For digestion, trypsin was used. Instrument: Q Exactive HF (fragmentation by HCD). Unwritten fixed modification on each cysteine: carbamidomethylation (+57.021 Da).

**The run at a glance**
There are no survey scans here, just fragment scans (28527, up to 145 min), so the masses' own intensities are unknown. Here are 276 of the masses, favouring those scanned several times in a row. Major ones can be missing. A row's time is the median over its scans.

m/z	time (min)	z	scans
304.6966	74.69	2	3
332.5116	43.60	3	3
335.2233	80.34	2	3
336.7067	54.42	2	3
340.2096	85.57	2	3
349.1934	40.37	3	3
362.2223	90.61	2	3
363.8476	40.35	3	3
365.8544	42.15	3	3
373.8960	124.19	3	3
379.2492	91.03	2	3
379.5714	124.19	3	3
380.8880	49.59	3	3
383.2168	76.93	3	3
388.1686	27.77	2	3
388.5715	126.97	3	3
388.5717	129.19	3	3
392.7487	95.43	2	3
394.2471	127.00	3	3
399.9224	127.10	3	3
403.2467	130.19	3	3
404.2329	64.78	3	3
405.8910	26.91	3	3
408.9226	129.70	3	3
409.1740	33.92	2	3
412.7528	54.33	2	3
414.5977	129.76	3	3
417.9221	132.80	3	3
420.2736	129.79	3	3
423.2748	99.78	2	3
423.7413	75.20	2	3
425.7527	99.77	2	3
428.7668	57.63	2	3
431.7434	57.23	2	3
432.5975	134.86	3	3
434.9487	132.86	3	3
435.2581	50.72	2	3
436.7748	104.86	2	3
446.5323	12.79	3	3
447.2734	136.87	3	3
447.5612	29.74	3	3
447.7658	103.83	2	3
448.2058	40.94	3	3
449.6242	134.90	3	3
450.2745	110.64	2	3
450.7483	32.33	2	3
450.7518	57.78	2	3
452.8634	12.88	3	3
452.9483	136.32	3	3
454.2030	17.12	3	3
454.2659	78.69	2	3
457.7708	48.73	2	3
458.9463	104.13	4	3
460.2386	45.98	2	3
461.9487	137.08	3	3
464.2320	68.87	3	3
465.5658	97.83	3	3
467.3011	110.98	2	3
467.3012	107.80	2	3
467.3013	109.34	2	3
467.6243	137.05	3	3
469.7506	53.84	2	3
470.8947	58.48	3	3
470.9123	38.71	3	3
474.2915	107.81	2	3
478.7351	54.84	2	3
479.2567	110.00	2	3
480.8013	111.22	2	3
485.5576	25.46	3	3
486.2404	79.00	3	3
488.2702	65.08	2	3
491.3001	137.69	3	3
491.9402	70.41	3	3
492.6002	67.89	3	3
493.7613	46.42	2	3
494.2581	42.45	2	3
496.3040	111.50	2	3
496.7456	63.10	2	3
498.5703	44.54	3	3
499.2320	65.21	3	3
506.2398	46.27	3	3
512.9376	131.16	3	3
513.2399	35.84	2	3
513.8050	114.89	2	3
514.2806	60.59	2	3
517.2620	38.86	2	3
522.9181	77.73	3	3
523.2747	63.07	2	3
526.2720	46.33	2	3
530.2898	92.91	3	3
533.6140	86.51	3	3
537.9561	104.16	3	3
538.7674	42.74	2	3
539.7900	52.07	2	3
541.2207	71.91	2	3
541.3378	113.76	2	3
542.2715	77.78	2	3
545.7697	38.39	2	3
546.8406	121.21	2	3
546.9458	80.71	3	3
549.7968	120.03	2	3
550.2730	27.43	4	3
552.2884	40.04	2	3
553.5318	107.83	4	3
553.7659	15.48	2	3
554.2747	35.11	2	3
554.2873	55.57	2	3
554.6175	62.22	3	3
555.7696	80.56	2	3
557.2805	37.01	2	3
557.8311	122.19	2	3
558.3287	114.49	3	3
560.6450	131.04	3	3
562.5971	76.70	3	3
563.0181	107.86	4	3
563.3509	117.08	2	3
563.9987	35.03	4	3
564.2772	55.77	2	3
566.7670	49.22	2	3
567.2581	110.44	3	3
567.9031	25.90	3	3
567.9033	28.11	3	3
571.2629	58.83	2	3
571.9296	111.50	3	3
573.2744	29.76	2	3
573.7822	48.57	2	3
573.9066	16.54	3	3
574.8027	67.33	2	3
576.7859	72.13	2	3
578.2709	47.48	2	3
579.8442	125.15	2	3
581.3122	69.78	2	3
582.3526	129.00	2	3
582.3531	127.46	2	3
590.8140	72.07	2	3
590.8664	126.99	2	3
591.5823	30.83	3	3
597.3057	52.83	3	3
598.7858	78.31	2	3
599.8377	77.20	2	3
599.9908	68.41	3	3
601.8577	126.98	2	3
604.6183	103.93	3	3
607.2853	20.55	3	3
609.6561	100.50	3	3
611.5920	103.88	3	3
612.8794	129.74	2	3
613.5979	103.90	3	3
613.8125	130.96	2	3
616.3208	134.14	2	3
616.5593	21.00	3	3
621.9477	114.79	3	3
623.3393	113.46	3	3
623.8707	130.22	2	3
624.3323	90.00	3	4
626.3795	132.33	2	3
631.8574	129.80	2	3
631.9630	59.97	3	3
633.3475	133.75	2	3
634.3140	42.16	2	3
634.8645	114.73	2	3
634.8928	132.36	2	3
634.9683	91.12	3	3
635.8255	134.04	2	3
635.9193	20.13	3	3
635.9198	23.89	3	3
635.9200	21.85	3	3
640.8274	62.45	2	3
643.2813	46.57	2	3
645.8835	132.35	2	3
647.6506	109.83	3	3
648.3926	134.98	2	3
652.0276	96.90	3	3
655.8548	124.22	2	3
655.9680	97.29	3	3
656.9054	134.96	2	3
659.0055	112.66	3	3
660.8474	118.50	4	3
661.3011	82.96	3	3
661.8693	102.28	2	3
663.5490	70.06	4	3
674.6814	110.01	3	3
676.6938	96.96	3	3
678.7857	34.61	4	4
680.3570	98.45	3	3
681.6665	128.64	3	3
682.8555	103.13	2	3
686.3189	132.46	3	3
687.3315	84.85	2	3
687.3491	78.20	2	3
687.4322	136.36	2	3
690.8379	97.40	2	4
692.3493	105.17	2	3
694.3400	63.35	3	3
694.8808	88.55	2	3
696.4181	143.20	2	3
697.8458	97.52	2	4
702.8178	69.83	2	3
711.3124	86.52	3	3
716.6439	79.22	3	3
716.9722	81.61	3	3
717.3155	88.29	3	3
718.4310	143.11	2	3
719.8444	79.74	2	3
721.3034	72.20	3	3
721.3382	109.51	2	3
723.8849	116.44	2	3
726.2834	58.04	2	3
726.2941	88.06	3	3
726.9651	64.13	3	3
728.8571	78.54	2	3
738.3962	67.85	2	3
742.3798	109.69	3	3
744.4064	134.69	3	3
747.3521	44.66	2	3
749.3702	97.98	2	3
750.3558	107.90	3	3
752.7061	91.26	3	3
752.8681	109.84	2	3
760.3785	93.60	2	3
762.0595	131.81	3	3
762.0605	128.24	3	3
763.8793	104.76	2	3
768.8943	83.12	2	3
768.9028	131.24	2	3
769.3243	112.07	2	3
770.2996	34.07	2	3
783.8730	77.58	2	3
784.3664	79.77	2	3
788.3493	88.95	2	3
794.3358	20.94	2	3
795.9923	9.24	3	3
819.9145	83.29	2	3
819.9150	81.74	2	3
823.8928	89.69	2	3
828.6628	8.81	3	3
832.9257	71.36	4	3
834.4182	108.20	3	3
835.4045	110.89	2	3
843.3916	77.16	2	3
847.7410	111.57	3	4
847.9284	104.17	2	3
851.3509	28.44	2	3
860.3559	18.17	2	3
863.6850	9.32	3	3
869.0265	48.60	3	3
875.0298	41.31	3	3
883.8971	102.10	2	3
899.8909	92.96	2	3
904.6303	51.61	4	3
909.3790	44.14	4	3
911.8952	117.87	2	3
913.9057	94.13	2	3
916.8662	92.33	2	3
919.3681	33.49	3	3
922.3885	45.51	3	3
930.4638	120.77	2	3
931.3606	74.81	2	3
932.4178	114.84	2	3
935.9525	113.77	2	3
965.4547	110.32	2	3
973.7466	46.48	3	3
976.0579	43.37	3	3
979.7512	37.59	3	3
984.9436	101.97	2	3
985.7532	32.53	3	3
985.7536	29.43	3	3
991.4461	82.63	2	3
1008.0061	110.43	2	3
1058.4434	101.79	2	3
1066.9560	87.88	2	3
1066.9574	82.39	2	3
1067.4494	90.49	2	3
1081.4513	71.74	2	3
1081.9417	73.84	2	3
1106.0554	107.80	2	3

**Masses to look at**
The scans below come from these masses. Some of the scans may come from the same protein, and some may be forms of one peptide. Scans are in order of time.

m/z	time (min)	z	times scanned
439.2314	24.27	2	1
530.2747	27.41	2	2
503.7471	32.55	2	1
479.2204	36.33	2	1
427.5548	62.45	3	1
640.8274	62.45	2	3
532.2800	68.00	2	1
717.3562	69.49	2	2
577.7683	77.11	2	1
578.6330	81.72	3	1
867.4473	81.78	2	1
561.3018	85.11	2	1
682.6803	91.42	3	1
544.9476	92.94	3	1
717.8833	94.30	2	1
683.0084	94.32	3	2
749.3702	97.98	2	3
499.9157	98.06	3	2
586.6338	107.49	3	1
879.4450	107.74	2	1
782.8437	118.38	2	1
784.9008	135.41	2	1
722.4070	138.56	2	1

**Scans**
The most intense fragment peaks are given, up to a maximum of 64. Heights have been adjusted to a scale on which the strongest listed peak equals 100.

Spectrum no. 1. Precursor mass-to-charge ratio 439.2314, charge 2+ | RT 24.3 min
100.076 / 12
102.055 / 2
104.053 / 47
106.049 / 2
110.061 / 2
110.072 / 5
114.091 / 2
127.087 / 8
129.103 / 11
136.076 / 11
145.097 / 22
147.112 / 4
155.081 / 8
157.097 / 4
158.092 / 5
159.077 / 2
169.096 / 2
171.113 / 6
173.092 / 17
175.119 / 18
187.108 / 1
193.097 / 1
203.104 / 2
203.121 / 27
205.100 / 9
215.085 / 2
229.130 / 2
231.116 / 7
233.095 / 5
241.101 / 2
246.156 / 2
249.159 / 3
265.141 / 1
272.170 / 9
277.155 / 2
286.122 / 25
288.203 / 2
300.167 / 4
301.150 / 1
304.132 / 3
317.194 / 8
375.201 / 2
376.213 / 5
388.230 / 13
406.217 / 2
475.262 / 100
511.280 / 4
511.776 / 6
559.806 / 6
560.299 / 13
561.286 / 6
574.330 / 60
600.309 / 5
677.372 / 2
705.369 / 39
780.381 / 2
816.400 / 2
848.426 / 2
Matched peaks: 175.119 [y1 +R], 246.156 [y2 +A], 317.194 [y3 +A], 388.230 [y4 +A], 475.262 [y5 +S], 574.330 [y6 +V], 705.369 [y7 +M], 173.092 [b2 +AT], 304.132 [b3 +M], 158.092 [y1-17], 229.130 [y2-17], 300.167 [y3-17], 155.081 [b2-18], 286.122 [b3-18], 145.097 [a2], 159.077 [int. SA], 169.096 [int. VS-18], 187.108 [int. VS], 203.121 [int. MV-28], 205.100 [int. TM-28], 215.085 [int. TM-18], 231.116 [int. MV], 233.095 [int. TM], 301.150 [int. SAAA], 104.053 [imm. M]
Plausible peptides:
* ATMVSAAAR [0.99]

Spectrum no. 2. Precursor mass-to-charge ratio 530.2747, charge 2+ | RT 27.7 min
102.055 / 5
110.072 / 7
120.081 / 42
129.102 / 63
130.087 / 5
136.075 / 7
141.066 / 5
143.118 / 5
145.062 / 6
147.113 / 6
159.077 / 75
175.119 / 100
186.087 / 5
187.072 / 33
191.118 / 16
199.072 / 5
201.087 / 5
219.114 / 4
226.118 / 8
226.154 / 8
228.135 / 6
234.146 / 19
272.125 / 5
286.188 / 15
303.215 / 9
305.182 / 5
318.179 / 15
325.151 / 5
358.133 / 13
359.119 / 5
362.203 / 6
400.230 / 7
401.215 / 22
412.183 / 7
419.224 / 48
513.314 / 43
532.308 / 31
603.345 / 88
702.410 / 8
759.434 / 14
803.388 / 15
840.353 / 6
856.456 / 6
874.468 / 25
Matched peaks: 147.113 [y1 +K], 234.146 [y2 +S], 305.182 [y3 +A], 362.203 [y4 +G], 419.224 [y5 +G], 532.308 [y6 +I], 603.345 [y7 +A], 702.410 [y8 +V], 759.434 [y9 +G], 187.072 [b2 +DA], 358.133 [b4 +NG], 129.102 [y1-18], 130.087 [y1-17], 401.215 [y5-18], 856.456 [y10-17], 159.077 [a2], 186.087 [int. AN], 228.135 [int. GVA]
Plausible peptides:
* DANGVAIGGASK [0.99]

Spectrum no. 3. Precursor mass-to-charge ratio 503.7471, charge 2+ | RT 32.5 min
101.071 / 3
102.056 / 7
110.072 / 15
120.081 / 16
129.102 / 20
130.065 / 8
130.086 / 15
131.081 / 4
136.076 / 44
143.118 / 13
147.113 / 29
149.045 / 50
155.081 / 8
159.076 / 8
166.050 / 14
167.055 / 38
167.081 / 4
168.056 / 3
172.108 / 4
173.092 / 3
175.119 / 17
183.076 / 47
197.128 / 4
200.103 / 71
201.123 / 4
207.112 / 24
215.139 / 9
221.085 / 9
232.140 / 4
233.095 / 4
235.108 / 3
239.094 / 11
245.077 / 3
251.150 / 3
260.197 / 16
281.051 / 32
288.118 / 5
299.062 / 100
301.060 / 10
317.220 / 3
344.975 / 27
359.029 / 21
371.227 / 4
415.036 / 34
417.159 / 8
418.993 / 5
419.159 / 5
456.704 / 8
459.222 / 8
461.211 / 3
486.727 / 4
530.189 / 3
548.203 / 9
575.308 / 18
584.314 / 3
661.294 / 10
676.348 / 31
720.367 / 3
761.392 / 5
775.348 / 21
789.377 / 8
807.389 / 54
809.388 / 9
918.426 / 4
Matched peaks: 147.113 [y1 +K], 260.197 [y2 +I], 575.308 [y5 +ADE], 676.348 [y6 +T], 807.389 [y7 +M], 200.103 [b2 +AQ], 129.102 [y1-18], 130.086 [y1-17], 371.227 [y3-18], 789.377 [y7-18], 918.426 [y8-17], 459.222 [y8-18^2], 183.076 [b2-17], 172.108 [a2], 288.118 [int. TAD], 417.159 [int. TADE], 419.159 [int. MTAD], 101.071 [imm. Q], 102.056 [imm. E]
Plausible peptides:
* AQMTADEIK [0.99]

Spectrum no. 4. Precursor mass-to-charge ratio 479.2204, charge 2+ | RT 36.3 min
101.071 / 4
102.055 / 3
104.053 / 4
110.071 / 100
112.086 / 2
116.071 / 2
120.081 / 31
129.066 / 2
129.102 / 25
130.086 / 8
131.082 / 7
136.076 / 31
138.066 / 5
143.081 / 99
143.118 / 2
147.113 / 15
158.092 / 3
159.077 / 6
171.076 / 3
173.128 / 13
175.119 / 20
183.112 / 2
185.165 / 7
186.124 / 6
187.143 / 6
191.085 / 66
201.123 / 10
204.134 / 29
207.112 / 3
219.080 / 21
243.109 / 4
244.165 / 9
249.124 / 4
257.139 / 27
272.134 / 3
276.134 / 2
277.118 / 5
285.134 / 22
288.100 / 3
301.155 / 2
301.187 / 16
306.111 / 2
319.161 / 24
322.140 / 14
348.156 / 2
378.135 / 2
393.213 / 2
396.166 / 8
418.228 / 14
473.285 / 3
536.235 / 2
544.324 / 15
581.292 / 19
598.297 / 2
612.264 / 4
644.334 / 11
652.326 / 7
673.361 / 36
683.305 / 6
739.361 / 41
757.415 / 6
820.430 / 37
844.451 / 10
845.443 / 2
Matched peaks: 147.113 [y1 +K], 204.134 [y2 +G], 319.161 [y3 +D], 418.228 [y4 +V], 581.292 [y5 +Y], 652.326 [y6 +A], 739.361 [y7 +S], 219.080 [b2 +AM(ox)], 306.111 [b3 +S], 129.102 [y1-18], 130.086 [y1-17], 186.124 [y2-18], 288.100 [b3-18], 191.085 [a2], 322.140 [int. SAY], 104.053 [imm. M], 136.076 [imm. Y]
Plausible peptides:
* AM(ox)SAYVDGK [0.99]
Another precursor seems to contribute: HFEALANR (2+, m/z 479.25): 175.119 [y1], 285.134 [b2], 473.285 [y4], 598.297 [b5], 673.361 [y6], 820.430 [y7]

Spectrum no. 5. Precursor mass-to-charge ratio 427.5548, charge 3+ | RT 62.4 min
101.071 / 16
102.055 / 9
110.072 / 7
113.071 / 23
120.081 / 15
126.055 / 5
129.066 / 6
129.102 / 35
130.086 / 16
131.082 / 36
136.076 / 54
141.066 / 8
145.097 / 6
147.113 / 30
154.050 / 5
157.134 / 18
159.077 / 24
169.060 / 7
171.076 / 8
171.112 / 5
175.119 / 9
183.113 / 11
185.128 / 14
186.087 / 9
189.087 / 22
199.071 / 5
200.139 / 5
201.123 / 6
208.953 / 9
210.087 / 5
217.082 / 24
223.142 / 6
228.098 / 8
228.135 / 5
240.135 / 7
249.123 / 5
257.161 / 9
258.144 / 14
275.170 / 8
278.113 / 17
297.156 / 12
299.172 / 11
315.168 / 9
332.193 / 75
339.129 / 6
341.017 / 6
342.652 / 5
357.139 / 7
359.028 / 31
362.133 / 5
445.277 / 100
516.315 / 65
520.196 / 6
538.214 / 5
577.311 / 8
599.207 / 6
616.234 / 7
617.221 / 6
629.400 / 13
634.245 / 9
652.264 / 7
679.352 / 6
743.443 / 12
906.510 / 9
Matched peaks: 147.113 [y1 +K], 275.170 [y2 +Q], 332.193 [y3 +G], 445.277 [y4 +L], 223.142 [y4^2], 516.315 [y5 +A], 629.400 [y6 +L], 743.443 [y7 +N], 906.510 [y8 +Y], 159.077 [b2 +GT], 538.214 [b5 +SEY], 652.264 [b6 +N], 129.102 [y1-18], 130.086 [y1-17], 257.161 [y2-18], 258.144 [y2-17], 315.168 [y3-17], 141.066 [b2-18], 228.098 [b3-18], 357.139 [b4-18], 634.245 [b6-18], 131.082 [a2], 157.134 [int. LA-28], 171.076 [int. TS-18], 171.112 [int. LG], 185.128 [int. LA], 186.087 [int. GQ], 189.087 [int. TS], 199.071 [int. SE-18], 200.139 [int. NL-28], 217.082 [int. SE], 228.135 [int. NL], 278.113 [int. YN], 299.172 [int. NLA], 101.071 [imm. Q], 102.055 [imm. E], 136.076 [imm. Y]
Plausible peptides:
* GTSEYNLALGQK [0.99]

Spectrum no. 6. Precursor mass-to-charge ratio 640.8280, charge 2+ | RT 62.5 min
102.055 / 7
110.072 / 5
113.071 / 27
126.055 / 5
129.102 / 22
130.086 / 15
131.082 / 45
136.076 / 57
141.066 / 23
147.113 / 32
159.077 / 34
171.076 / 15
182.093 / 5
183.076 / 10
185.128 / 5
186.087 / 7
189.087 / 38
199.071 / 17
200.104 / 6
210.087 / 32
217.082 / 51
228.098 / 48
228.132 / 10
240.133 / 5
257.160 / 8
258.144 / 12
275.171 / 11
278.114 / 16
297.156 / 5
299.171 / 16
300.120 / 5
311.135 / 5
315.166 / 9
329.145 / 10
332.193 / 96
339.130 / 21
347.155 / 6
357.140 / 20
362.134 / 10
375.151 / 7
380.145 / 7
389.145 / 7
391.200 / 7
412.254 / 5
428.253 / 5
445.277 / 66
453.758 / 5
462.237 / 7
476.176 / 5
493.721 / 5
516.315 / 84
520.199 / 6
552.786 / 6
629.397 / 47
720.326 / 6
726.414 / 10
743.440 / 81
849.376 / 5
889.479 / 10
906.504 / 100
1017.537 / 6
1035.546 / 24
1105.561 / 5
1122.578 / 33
Same neutral mass as scan 5, in a different charge state and at about the same time. The peaks in common include that scan's y1, y2, y3, y4, y5, y6, y7 and y8.
Matched peaks: 147.113 [y1 +K], 275.171 [y2 +Q], 332.193 [y3 +G], 445.277 [y4 +L], 516.315 [y5 +A], 629.397 [y6 +L], 743.440 [y7 +N], 906.504 [y8 +Y], 453.758 [y8^2], 1035.546 [y9 +E], 1122.578 [y10 +S], 159.077 [b2 +GT], 375.151 [b4 +SE], 129.102 [y1-18], 130.086 [y1-17], 257.160 [y2-18], 258.144 [y2-17], 315.166 [y3-17], 428.253 [y4-17], 726.414 [y7-17], 889.479 [y8-17], 1017.537 [y9-18], 1105.561 [y10-17], 552.786 [y10-18^2], 141.066 [b2-18], 228.098 [b3-18], 357.140 [b4-18], 520.199 [b5-18], 131.082 [a2], 347.155 [a4], 171.076 [int. TS-18], 185.128 [int. LA], 186.087 [int. GQ], 189.087 [int. TS], 199.071 [int. SE-18], 217.082 [int. SE], 228.132 [int. NL], 278.114 [int. YN], 299.171 [int. NLA], 362.134 [int. SEY-18], 380.145 [int. SEY], 391.200 [int. YNL], 412.254 [int. NLAL], 462.237 [int. YNLA], 102.055 [imm. E], 136.076 [imm. Y]
Plausible peptides:
* GTSEYNLALGQK [0.99]

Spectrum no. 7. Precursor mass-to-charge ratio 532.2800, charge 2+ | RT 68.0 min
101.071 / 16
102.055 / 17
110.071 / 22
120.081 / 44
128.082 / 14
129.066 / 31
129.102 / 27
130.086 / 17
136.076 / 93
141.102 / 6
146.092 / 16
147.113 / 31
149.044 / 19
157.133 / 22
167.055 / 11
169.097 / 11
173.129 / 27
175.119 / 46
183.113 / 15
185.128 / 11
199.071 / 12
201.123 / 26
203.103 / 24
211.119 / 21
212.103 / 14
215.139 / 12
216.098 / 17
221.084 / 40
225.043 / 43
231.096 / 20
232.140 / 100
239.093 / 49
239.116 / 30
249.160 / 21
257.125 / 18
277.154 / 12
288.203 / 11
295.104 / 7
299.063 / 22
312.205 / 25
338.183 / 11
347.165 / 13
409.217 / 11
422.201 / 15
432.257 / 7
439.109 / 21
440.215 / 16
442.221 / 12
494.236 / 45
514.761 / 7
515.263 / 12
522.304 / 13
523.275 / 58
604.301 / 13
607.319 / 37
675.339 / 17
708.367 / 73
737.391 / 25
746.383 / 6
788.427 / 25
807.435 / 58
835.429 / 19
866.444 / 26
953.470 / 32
Matched peaks: 175.119 [y1 +R], 232.140 [y2 +G], 347.165 [y3 +D], 494.236 [y4 +F], 607.319 [y5 +L], 708.367 [y6 +T], 807.435 [y7 +V], 257.125 [b2 +QQ], 239.116 [b2-18], 338.183 [b3-18], 440.215 [b4-17], 101.071 [a1], 523.275 [p-18^2], 120.081 [imm. F]
Plausible peptides:
* QQVTLFDGR [0.99]

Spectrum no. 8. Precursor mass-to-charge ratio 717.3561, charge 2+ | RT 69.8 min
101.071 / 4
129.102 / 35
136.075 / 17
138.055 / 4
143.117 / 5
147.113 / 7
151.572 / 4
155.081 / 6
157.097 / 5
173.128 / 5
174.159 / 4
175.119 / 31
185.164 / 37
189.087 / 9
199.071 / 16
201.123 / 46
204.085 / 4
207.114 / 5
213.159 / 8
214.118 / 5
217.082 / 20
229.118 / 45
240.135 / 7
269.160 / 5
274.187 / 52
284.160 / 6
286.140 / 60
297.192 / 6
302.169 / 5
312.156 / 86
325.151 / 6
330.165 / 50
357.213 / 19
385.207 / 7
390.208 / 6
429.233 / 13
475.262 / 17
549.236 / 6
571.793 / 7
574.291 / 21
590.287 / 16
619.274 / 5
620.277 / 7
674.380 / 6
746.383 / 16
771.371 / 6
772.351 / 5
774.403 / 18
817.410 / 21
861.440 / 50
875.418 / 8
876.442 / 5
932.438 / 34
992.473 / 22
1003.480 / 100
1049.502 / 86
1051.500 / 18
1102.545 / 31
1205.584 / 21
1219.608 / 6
Matched peaks: 175.119 [y1 +R], 274.187 [y2 +V], 574.291 [y5 +QGD], 774.403 [y7 +SI], 861.440 [y8 +S], 992.473 [y9 +M], 1049.502 [y10 +G], 1205.584 [y12 +GV], 229.118 [b2 +VE], 286.140 [b3 +G], 385.207 [b4 +V], 201.123 [a2], 357.213 [a4], 214.118 [int. GVG], 101.071 [imm. Q]
Plausible peptides:
* VEGVGMSSIQGDVR [0.99]

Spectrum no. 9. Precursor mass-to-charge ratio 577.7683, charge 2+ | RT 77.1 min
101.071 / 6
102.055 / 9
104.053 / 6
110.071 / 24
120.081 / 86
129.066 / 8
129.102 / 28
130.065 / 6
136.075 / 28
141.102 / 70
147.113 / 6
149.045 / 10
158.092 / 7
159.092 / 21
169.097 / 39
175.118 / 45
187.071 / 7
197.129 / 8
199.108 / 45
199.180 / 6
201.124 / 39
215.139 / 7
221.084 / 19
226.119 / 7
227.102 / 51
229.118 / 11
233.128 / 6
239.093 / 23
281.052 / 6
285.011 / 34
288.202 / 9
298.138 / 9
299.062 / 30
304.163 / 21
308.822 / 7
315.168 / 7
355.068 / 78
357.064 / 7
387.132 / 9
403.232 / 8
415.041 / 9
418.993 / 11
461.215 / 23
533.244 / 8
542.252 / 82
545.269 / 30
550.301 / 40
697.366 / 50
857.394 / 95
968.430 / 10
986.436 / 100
Matched peaks: 175.118 [y1 +R], 304.163 [y2 +E], 403.232 [y3 +V], 550.301 [y4 +F], 697.366 [y5 +F], 857.394 [y6 +C], 986.436 [y7 +E], 542.252 [y8^2 +P], 169.097 [b2 +AP], 298.138 [b3 +E], 158.092 [y1-17], 968.430 [y7-18], 533.244 [y8-18^2], 141.102 [a2], 199.108 [int. PE-28], 201.124 [int. VE-28], 227.102 [int. PE], 229.118 [int. VE], 387.132 [int. PEC], 102.055 [imm. E], 120.081 [imm. F]
Plausible peptides:
* APECFFVER [0.99]

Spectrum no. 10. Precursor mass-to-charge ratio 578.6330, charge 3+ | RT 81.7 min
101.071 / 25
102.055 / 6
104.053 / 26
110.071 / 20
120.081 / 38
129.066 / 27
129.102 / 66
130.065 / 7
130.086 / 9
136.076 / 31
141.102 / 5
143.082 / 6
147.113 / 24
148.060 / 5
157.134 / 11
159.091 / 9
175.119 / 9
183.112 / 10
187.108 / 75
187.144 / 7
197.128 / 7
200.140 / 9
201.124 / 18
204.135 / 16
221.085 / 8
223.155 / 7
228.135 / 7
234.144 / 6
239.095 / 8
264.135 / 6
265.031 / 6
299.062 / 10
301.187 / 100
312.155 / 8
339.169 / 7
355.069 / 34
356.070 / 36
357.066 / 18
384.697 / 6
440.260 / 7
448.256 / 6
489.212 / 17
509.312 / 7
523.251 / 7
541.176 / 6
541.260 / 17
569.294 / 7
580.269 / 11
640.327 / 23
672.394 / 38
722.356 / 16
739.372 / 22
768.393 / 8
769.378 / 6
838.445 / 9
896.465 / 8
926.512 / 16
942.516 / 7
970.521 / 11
Matched peaks: 147.113 [y1 +K], 204.135 [y2 +G], 301.187 [y3 +P], 448.256 [y4 +F], 739.372 [y6 +QY], 838.445 [y7 +V], 541.260 [b6], 640.327 [b7 +V], 768.393 [b8 +Q], 129.102 [y1-18], 130.086 [y1-17], 187.108 [y2-17], 722.356 [y6-17], 523.251 [b6-18], 141.102 [a2], 183.112 [int. TV-18], 197.128 [int. PV], 200.140 [int. VQ-28], 201.124 [int. TV], 228.135 [int. VQ], 312.155 [int. PVD], 569.294 [int. PVDGTV], 101.071 [imm. Q], 120.081 [imm. F], 136.076 [imm. Y]
Plausible peptides:
* APVDGTVQQVQYFPGK [0.99]

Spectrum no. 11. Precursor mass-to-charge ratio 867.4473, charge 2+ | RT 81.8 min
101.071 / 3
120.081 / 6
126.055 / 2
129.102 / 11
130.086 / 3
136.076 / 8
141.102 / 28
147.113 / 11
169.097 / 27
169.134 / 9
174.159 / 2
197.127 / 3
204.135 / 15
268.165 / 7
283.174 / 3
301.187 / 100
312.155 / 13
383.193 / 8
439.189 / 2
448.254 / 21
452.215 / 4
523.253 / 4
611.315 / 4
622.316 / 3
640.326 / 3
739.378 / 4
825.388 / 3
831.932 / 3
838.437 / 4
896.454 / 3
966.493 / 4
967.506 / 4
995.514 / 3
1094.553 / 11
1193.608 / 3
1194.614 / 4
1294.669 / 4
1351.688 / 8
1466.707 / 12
Same neutral mass as scan 10, in a different charge state and at about the same time. Recurring here: scan 10's b7, y1, y2, y3, y4, y6 and y7.
Matched peaks: 147.113 [y1 +K], 204.135 [y2 +G], 301.187 [y3 +P], 448.254 [y4 +F], 611.315 [y5 +Y], 739.378 [y6 +Q], 838.437 [y7 +V], 966.493 [y8 +Q], 1094.553 [y9 +Q], 1193.608 [y10 +V], 1294.669 [y11 +T], 1351.688 [y12 +G], 1466.707 [y13 +D], 831.932 [y15^2 +PV], 169.097 [b2 +AP], 268.165 [b3 +V], 383.193 [b4 +D], 640.326 [b7 +GTV], 896.454 [b9 +QQ], 995.514 [b10 +V], 129.102 [y1-18], 130.086 [y1-17], 283.174 [y3-18], 523.253 [b6-18], 622.316 [b7-18], 141.102 [a2], 169.134 [int. PV-28], 197.127 [int. PV], 312.155 [int. PVD], 101.071 [imm. Q], 120.081 [imm. F], 136.076 [imm. Y], 1194.614 [y10 13C]
Plausible peptides:
* APVDGTVQQVQYFPGK [0.99]

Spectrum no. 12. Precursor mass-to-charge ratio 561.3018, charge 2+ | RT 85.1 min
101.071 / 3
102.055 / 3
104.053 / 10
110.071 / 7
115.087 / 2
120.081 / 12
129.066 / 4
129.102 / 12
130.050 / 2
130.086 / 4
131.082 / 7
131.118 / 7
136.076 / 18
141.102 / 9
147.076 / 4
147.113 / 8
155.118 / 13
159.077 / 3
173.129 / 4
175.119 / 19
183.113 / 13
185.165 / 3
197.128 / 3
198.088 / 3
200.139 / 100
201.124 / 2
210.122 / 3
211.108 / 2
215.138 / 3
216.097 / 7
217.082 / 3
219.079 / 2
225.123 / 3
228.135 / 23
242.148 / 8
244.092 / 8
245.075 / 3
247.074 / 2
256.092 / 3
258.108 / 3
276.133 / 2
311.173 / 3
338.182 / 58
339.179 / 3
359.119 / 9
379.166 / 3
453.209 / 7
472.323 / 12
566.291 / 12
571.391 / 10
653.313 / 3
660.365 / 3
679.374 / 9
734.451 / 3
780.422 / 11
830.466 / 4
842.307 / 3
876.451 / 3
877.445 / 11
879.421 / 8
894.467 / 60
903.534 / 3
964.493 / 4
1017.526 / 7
Matched peaks: 175.119 [y1 +R], 338.182 [y2 +Y], 453.209 [y3 +D], 566.291 [y4 +I], 679.374 [y5 +L], 780.422 [y6 +T], 894.467 [y7 +N], 228.135 [b2 +NI], 876.451 [y7-18], 877.445 [y7-17], 210.122 [b2-18], 211.108 [b2-17], 200.139 [a2], 197.128 [int. TL-18], 198.088 [int. NT-18], 215.138 [int. TL], 216.097 [int. NT], 136.076 [imm. Y]
Plausible peptides:
* NINTLIDYR [0.99]

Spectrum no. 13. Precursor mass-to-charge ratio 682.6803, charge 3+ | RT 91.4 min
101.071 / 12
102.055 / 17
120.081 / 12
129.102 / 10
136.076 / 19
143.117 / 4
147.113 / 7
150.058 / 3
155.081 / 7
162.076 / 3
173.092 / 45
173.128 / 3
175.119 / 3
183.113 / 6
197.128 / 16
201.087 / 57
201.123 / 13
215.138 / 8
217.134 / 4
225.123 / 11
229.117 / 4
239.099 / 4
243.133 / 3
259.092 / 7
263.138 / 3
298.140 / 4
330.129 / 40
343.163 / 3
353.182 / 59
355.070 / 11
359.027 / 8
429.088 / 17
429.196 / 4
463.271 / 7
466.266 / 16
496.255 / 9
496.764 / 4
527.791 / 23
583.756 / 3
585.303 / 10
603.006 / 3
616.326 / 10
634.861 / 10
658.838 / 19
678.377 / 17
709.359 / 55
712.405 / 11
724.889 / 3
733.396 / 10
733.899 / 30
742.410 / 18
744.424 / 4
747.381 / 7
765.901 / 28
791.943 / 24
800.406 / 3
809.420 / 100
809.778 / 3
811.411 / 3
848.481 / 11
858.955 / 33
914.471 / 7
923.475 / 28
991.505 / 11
Matched peaks: 175.119 [y1 +R], 712.405 [y7], 463.271 [y9^2 +GR], 527.791 [y10^2 +E], 585.303 [y11^2 +D], 658.838 [y12^2 +F], 709.359 [y13^2 +T], 765.901 [y14^2 +I], 809.420 [y15^2 +S], 858.955 [y16^2 +V], 923.475 [y17^2 +E], 201.087 [b2 +AE], 330.129 [b3 +E], 429.196 [b4 +V], 800.406 [y15-18^2], 914.471 [y17-18^2], 173.092 [a2], 173.128 [int. SI-28], 183.113 [int. SI-18], 197.128 [int. PV], 201.123 [int. SI], 215.138 [int. IT], 229.117 [int. EV], 259.092 [int. EE], 102.055 [imm. E], 120.081 [imm. F]
Plausible peptides:
* AEEVSITFDEGRPVAVNGR [0.99]

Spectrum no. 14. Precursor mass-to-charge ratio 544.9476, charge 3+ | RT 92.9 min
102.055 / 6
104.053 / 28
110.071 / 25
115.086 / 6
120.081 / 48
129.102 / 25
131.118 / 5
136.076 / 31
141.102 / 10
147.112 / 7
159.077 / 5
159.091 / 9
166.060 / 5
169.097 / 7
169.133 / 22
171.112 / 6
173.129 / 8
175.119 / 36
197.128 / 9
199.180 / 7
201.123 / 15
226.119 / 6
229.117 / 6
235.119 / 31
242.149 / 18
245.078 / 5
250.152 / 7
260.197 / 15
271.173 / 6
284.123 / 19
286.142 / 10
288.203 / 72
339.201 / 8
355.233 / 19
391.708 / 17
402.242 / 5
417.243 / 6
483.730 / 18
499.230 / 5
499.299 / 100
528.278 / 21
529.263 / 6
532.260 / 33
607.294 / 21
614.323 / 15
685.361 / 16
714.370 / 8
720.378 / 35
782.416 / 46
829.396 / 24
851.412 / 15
Matched peaks: 175.119 [y1 +R], 402.242 [y3 +VQ], 499.299 [y4 +P], 250.152 [y4^2], 614.323 [y5 +D], 685.361 [y6 +A], 782.416 [y7 +P], 391.708 [y7^2], 607.294 [b5], 720.378 [b6 +L], 851.412 [b7 +M], 141.102 [int. PA-28], 169.097 [int. PA], 169.133 [int. PV-28], 197.128 [int. PV], 226.119 [int. PQ], 235.119 [int. PH], 242.149 [int. QL], 284.123 [int. PAD], 339.201 [int. PQL], 104.053 [imm. M], 110.071 [imm. H], 120.081 [imm. F]
Plausible peptides:
* FPHPQLMPADPVQR [0.99]

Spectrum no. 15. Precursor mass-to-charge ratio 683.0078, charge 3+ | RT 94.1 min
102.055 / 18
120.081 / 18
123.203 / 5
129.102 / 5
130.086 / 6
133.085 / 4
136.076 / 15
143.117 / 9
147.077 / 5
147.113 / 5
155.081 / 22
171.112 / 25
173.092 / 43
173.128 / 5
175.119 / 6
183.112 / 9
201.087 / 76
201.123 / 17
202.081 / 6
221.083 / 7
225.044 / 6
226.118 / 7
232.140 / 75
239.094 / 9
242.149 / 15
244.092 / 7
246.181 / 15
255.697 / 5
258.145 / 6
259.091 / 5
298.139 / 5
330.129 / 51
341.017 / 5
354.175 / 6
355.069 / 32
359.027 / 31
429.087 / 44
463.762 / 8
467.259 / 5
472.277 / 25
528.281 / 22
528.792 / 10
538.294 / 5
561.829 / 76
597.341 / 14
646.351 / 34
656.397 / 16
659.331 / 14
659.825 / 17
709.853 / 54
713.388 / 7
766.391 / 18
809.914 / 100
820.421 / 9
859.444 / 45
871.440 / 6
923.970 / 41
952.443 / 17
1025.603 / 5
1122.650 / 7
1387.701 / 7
Against scan 13, the neutral mass is about 0.98 Da heavier. The peaks in common include scan 13's b2, b3 and y1. Moved by the same mass, divided by the ion's charge: scan 13's y7 to 713.388, y9^2 to 463.762, y10^2 to 528.281, y12^2 to 659.331, y13^2 to 709.853.
Matched peaks: 175.119 [y1 +R], 232.140 [y2 +G], 713.388 [y7], 463.762 [y9^2 +GR], 528.281 [y10^2 +E], 659.331 [y12^2 +FD], 709.853 [y13^2 +T], 766.391 [y14^2 +I], 809.914 [y15^2 +S], 859.444 [y16^2 +V], 923.970 [y17^2 +E], 201.087 [b2 +AE], 330.129 [b3 +E], 173.092 [a2], 143.117 [int. VA-28], 171.112 [int. VA], 173.128 [int. SI-28], 183.112 [int. SI-18], 201.123 [int. SI], 259.091 [int. EE], 102.055 [imm. E], 120.081 [imm. F]
Plausible peptides:
* AEEVSITFDEGRPVAVN(deam)GR [0.98]

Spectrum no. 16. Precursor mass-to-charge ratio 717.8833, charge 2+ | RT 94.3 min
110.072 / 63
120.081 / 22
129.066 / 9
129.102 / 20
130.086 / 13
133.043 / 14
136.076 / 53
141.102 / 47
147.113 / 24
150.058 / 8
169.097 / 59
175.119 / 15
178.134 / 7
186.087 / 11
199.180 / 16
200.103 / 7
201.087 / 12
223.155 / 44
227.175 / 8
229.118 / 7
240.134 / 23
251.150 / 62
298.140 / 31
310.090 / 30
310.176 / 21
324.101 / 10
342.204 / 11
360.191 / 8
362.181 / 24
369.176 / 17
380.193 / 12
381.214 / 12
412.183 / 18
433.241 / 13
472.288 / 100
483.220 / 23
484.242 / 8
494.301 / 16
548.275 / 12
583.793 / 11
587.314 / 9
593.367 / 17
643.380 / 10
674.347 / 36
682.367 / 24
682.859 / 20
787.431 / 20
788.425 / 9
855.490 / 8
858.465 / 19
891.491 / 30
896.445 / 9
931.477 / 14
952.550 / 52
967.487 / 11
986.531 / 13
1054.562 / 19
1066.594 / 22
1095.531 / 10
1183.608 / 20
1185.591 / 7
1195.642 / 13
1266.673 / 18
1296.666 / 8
Matched peaks: 147.113 [y1 +K], 310.176 [y2 +Y], 381.214 [y3 +A], 494.301 [y4 +L], 593.367 [y5 +V], 855.490 [y7 +YV], 952.550 [y8 +P], 1066.594 [y9 +N], 1195.642 [y10 +E], 1266.673 [y11 +A], 682.367 [y12^2 +P], 169.097 [b2 +AP], 240.134 [b3 +A], 369.176 [b4 +E], 483.220 [b5 +N], 1054.562 [b10], 129.102 [y1-18], 130.086 [y1-17], 141.102 [a2], 298.140 [int. PAE], 360.191 [int. PYV], 412.183 [int. PAEN], 643.380 [int. PYVVLA], 136.076 [imm. Y]
Plausible peptides:
* APAENPYVVLAYK [0.99]

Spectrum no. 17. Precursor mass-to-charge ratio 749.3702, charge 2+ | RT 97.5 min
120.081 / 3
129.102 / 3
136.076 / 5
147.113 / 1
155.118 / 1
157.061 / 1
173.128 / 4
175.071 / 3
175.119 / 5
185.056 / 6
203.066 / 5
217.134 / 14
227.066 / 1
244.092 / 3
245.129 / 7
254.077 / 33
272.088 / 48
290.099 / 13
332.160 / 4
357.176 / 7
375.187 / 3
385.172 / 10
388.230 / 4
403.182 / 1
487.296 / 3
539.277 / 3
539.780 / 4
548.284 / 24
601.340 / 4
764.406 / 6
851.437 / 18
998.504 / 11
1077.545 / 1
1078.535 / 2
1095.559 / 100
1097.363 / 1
Matched peaks: 175.119 [y1 +R], 388.230 [y4 +GGV], 487.296 [y5 +V], 601.340 [y6 +N], 764.406 [y7 +Y], 851.437 [y8 +S], 998.504 [y9 +F], 1095.559 [y10 +P], 548.284 [y10^2], 203.066 [b2 +DS], 290.099 [b3 +S], 403.182 [b4 +I], 1077.545 [y10-18], 1078.535 [y10-17], 539.277 [y10-18^2], 185.056 [b2-18], 272.088 [b3-18], 385.172 [b4-18], 175.071 [a2], 375.187 [a4], 217.134 [int. PF-28], 245.129 [int. PF], 332.160 [int. PFS], 120.081 [imm. F], 136.076 [imm. Y]
Plausible peptides:
* DSSIPFSYNVGGVR [0.99]

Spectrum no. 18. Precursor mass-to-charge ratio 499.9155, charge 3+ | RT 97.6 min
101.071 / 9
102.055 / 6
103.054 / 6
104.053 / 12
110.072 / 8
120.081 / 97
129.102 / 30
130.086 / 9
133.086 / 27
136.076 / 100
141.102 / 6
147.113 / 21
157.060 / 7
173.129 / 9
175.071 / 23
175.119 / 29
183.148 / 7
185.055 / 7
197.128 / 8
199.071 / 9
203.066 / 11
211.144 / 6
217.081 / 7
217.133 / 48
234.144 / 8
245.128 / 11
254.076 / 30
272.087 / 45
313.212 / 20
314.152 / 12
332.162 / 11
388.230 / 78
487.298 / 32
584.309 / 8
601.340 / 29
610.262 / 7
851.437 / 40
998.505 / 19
The same neutral mass as scan 17, at another charge and at about the same time. Recurring here: scan 17's b2, y1, y4, y5, y6, y8 and y9.
Matched peaks: 175.119 [y1 +R], 388.230 [y4 +GGV], 487.298 [y5 +V], 601.340 [y6 +N], 851.437 [y8 +SY], 998.505 [y9 +F], 203.066 [b2 +DS], 584.309 [y6-17], 185.055 [b2-18], 272.087 [b3-18], 175.071 [a2], 183.148 [int. IP-28], 211.144 [int. IP], 217.133 [int. PF-28], 245.128 [int. PF], 314.152 [int. PFS-18], 332.162 [int. PFS], 120.081 [imm. F], 136.076 [imm. Y]
Plausible peptides:
* DSSIPFSYNVGGVR [0.99]

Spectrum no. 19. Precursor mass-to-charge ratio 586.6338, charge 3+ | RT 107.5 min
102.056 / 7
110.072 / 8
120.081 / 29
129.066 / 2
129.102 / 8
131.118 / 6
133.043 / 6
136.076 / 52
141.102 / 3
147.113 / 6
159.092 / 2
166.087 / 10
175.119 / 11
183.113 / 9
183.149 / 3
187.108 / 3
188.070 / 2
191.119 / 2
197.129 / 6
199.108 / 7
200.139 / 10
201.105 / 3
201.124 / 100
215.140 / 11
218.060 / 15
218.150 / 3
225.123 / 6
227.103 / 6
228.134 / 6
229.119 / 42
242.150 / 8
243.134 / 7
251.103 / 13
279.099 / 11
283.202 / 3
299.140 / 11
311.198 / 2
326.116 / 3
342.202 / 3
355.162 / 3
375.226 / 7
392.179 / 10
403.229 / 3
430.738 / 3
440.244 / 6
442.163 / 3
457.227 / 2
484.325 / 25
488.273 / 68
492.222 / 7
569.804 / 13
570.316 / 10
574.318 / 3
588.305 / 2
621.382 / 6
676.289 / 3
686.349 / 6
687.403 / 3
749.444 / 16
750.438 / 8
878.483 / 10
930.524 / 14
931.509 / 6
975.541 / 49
Matched peaks: 175.119 [y1 +R], 484.325 [y4 +PIV], 621.382 [y5 +H], 311.198 [y5^2], 749.444 [y7 +GA], 375.226 [y7^2], 878.483 [y8 +E], 975.541 [y9 +P], 488.273 [y9^2], 569.804 [y10^2 +Y], 229.119 [b2 +DL], 342.202 [b3 +L], 457.227 [b4 +D], 430.738 [y8-18^2], 201.124 [a2], 129.066 [int. GA], 199.108 [int. PE-28], 227.103 [int. PE], 251.103 [int. DY-28], 279.099 [int. DY], 355.162 [int. PEGA], 392.179 [int. LDY], 442.163 [int. DYY], 492.222 [int. PEGAH], 102.056 [imm. E], 110.072 [imm. H], 136.076 [imm. Y]
Plausible peptides:
* DLLDYYPEGAHPIVR [0.99]

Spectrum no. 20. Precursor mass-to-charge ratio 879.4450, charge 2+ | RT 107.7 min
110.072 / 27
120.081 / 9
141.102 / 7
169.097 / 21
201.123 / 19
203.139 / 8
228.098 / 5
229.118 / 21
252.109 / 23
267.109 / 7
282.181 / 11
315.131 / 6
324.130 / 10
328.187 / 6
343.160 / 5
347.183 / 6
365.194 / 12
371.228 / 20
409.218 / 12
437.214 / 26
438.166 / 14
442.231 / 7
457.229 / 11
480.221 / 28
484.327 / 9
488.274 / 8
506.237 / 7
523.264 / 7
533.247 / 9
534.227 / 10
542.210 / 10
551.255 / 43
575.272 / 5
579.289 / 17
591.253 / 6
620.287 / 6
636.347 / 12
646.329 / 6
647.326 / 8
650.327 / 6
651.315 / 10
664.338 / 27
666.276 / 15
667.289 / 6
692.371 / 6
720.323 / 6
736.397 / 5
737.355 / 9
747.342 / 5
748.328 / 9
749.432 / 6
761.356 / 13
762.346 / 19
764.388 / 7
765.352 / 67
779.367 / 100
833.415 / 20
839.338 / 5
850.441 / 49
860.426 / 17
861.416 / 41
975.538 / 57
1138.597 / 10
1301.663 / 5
Same neutral mass as scan 19, in a different charge state and at about the same time. The peaks in common include that scan's b2, b4, y4, y7, y9 and y9^2.
Matched peaks: 484.327 [y4], 749.432 [y7 +GAH], 975.538 [y9 +PE], 488.274 [y9^2], 1138.597 [y10 +Y], 1301.663 [y11 +Y], 229.118 [b2 +DL], 457.229 [b4 +LD], 620.287 [b5 +Y], 765.352 [b6-18], 201.123 [a2], 110.072 [imm. H]
Plausible peptides:
* DLLDYYPEGAHPIVR [0.90]

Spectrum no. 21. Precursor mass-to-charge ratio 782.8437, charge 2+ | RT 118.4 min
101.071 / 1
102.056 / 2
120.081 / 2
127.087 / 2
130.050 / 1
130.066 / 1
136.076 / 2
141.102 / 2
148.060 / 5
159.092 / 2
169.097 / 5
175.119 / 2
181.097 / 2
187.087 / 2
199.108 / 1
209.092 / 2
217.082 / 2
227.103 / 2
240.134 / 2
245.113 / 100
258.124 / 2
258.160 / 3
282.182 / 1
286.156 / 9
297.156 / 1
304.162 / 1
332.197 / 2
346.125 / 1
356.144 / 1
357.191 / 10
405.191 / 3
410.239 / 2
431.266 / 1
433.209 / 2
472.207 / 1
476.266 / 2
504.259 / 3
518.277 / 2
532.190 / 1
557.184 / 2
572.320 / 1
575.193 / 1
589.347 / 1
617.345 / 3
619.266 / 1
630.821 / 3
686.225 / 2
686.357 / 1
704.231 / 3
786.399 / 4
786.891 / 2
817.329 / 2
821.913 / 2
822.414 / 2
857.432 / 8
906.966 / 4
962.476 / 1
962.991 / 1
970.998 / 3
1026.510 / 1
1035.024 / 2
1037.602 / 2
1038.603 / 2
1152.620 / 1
Matched peaks: 148.060 [y1 +E], 245.113 [y2 +P], 286.156 [b2 +VW], 357.191 [b3 +A], 504.259 [b4 +F], 617.345 [b5 +L], 130.050 [y1-18], 227.103 [y2-18], 356.144 [y3-18], 258.160 [a2], 476.266 [a4], 589.347 [a5], 217.082 [int. TD], 258.124 [int. WA], 332.197 [int. AFL], 346.125 [int. ETD], 405.191 [int. WAF], 433.209 [int. FLGD], 518.277 [int. WAFL], 102.056 [imm. E], 120.081 [imm. F], 159.092 [imm. W]
Plausible peptides:
* VWAFLGDGETDEPE [0.90]

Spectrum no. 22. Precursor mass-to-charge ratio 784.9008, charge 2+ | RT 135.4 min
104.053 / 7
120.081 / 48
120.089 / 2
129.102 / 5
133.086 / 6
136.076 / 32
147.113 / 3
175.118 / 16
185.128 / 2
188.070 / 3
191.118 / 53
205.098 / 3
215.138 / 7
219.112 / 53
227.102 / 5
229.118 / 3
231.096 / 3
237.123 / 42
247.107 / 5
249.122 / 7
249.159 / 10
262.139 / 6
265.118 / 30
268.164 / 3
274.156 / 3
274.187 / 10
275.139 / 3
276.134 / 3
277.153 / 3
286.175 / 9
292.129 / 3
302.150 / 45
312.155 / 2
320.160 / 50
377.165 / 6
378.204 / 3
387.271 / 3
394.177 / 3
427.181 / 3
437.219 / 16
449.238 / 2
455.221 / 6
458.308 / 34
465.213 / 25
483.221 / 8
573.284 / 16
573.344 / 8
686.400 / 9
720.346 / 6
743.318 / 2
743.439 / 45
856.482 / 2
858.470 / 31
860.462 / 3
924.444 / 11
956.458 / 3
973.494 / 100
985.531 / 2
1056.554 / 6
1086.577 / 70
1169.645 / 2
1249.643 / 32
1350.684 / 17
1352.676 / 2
Matched peaks: none
Plausible peptides: not identified

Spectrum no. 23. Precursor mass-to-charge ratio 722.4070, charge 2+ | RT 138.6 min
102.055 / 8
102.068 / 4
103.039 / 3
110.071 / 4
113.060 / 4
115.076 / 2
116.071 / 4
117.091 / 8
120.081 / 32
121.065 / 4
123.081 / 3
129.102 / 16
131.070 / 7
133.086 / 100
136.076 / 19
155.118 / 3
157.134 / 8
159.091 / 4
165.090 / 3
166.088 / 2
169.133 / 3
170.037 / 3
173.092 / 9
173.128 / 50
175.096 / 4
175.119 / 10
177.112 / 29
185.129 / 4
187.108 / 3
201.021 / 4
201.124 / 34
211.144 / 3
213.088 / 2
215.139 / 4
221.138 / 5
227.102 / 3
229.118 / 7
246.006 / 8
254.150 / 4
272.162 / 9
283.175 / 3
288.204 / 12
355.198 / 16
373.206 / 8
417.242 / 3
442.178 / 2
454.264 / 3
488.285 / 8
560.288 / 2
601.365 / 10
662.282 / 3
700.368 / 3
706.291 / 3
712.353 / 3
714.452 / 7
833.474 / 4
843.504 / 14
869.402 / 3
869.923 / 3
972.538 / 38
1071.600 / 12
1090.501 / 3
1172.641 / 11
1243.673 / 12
Matched peaks: 175.119 [y1 +R], 288.204 [y2 +I], 417.242 [y3 +E], 488.285 [y4 +A], 601.365 [y5 +I], 714.452 [y6 +I], 843.504 [y7 +E], 972.538 [y8 +E], 1071.600 [y9 +V], 1172.641 [y10 +T], 1243.673 [y11 +A], 201.124 [b2 +SI], 272.162 [b3 +A], 373.206 [b4 +T], 254.150 [b3-18], 355.198 [b4-18], 454.264 [b5-18], 712.353 [b7-18], 173.128 [a2], 157.134 [int. IA-28], 173.092 [int. AT], 185.129 [int. IA], 229.118 [int. VE], 102.055 [imm. E]
Plausible peptides:
* SIATVEEIIAEIR [0.99]

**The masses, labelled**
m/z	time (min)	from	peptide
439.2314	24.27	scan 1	ATMVSAAAR
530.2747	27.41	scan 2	DANGVAIGGASK
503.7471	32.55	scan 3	AQMTADEIK
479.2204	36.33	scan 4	AM(ox)SAYVDGK
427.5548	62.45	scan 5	GTSEYNLALGQK
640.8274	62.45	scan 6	GTSEYNLALGQK
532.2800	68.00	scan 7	QQVTLFDGR
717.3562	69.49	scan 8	VEGVGMSSIQGDVR
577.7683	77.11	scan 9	APECFFVER
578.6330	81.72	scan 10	APVDGTVQQVQYFPGK
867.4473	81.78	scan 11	APVDGTVQQVQYFPGK
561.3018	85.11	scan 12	NINTLIDYR
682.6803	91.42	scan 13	AEEVSITFDEGRPVAVNGR
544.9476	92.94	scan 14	FPHPQLMPADPVQR
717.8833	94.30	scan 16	APAENPYVVLAYK
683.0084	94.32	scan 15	AEEVSITFDEGRPVAVN(deam)GR
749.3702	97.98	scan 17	DSSIPFSYNVGGVR
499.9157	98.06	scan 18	DSSIPFSYNVGGVR
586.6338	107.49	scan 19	DLLDYYPEGAHPIVR
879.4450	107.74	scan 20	DLLDYYPEGAHPIVR
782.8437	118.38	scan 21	VWAFLGDGETDEPE
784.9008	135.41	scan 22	unknown
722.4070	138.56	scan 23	SIATVEEIIAEIR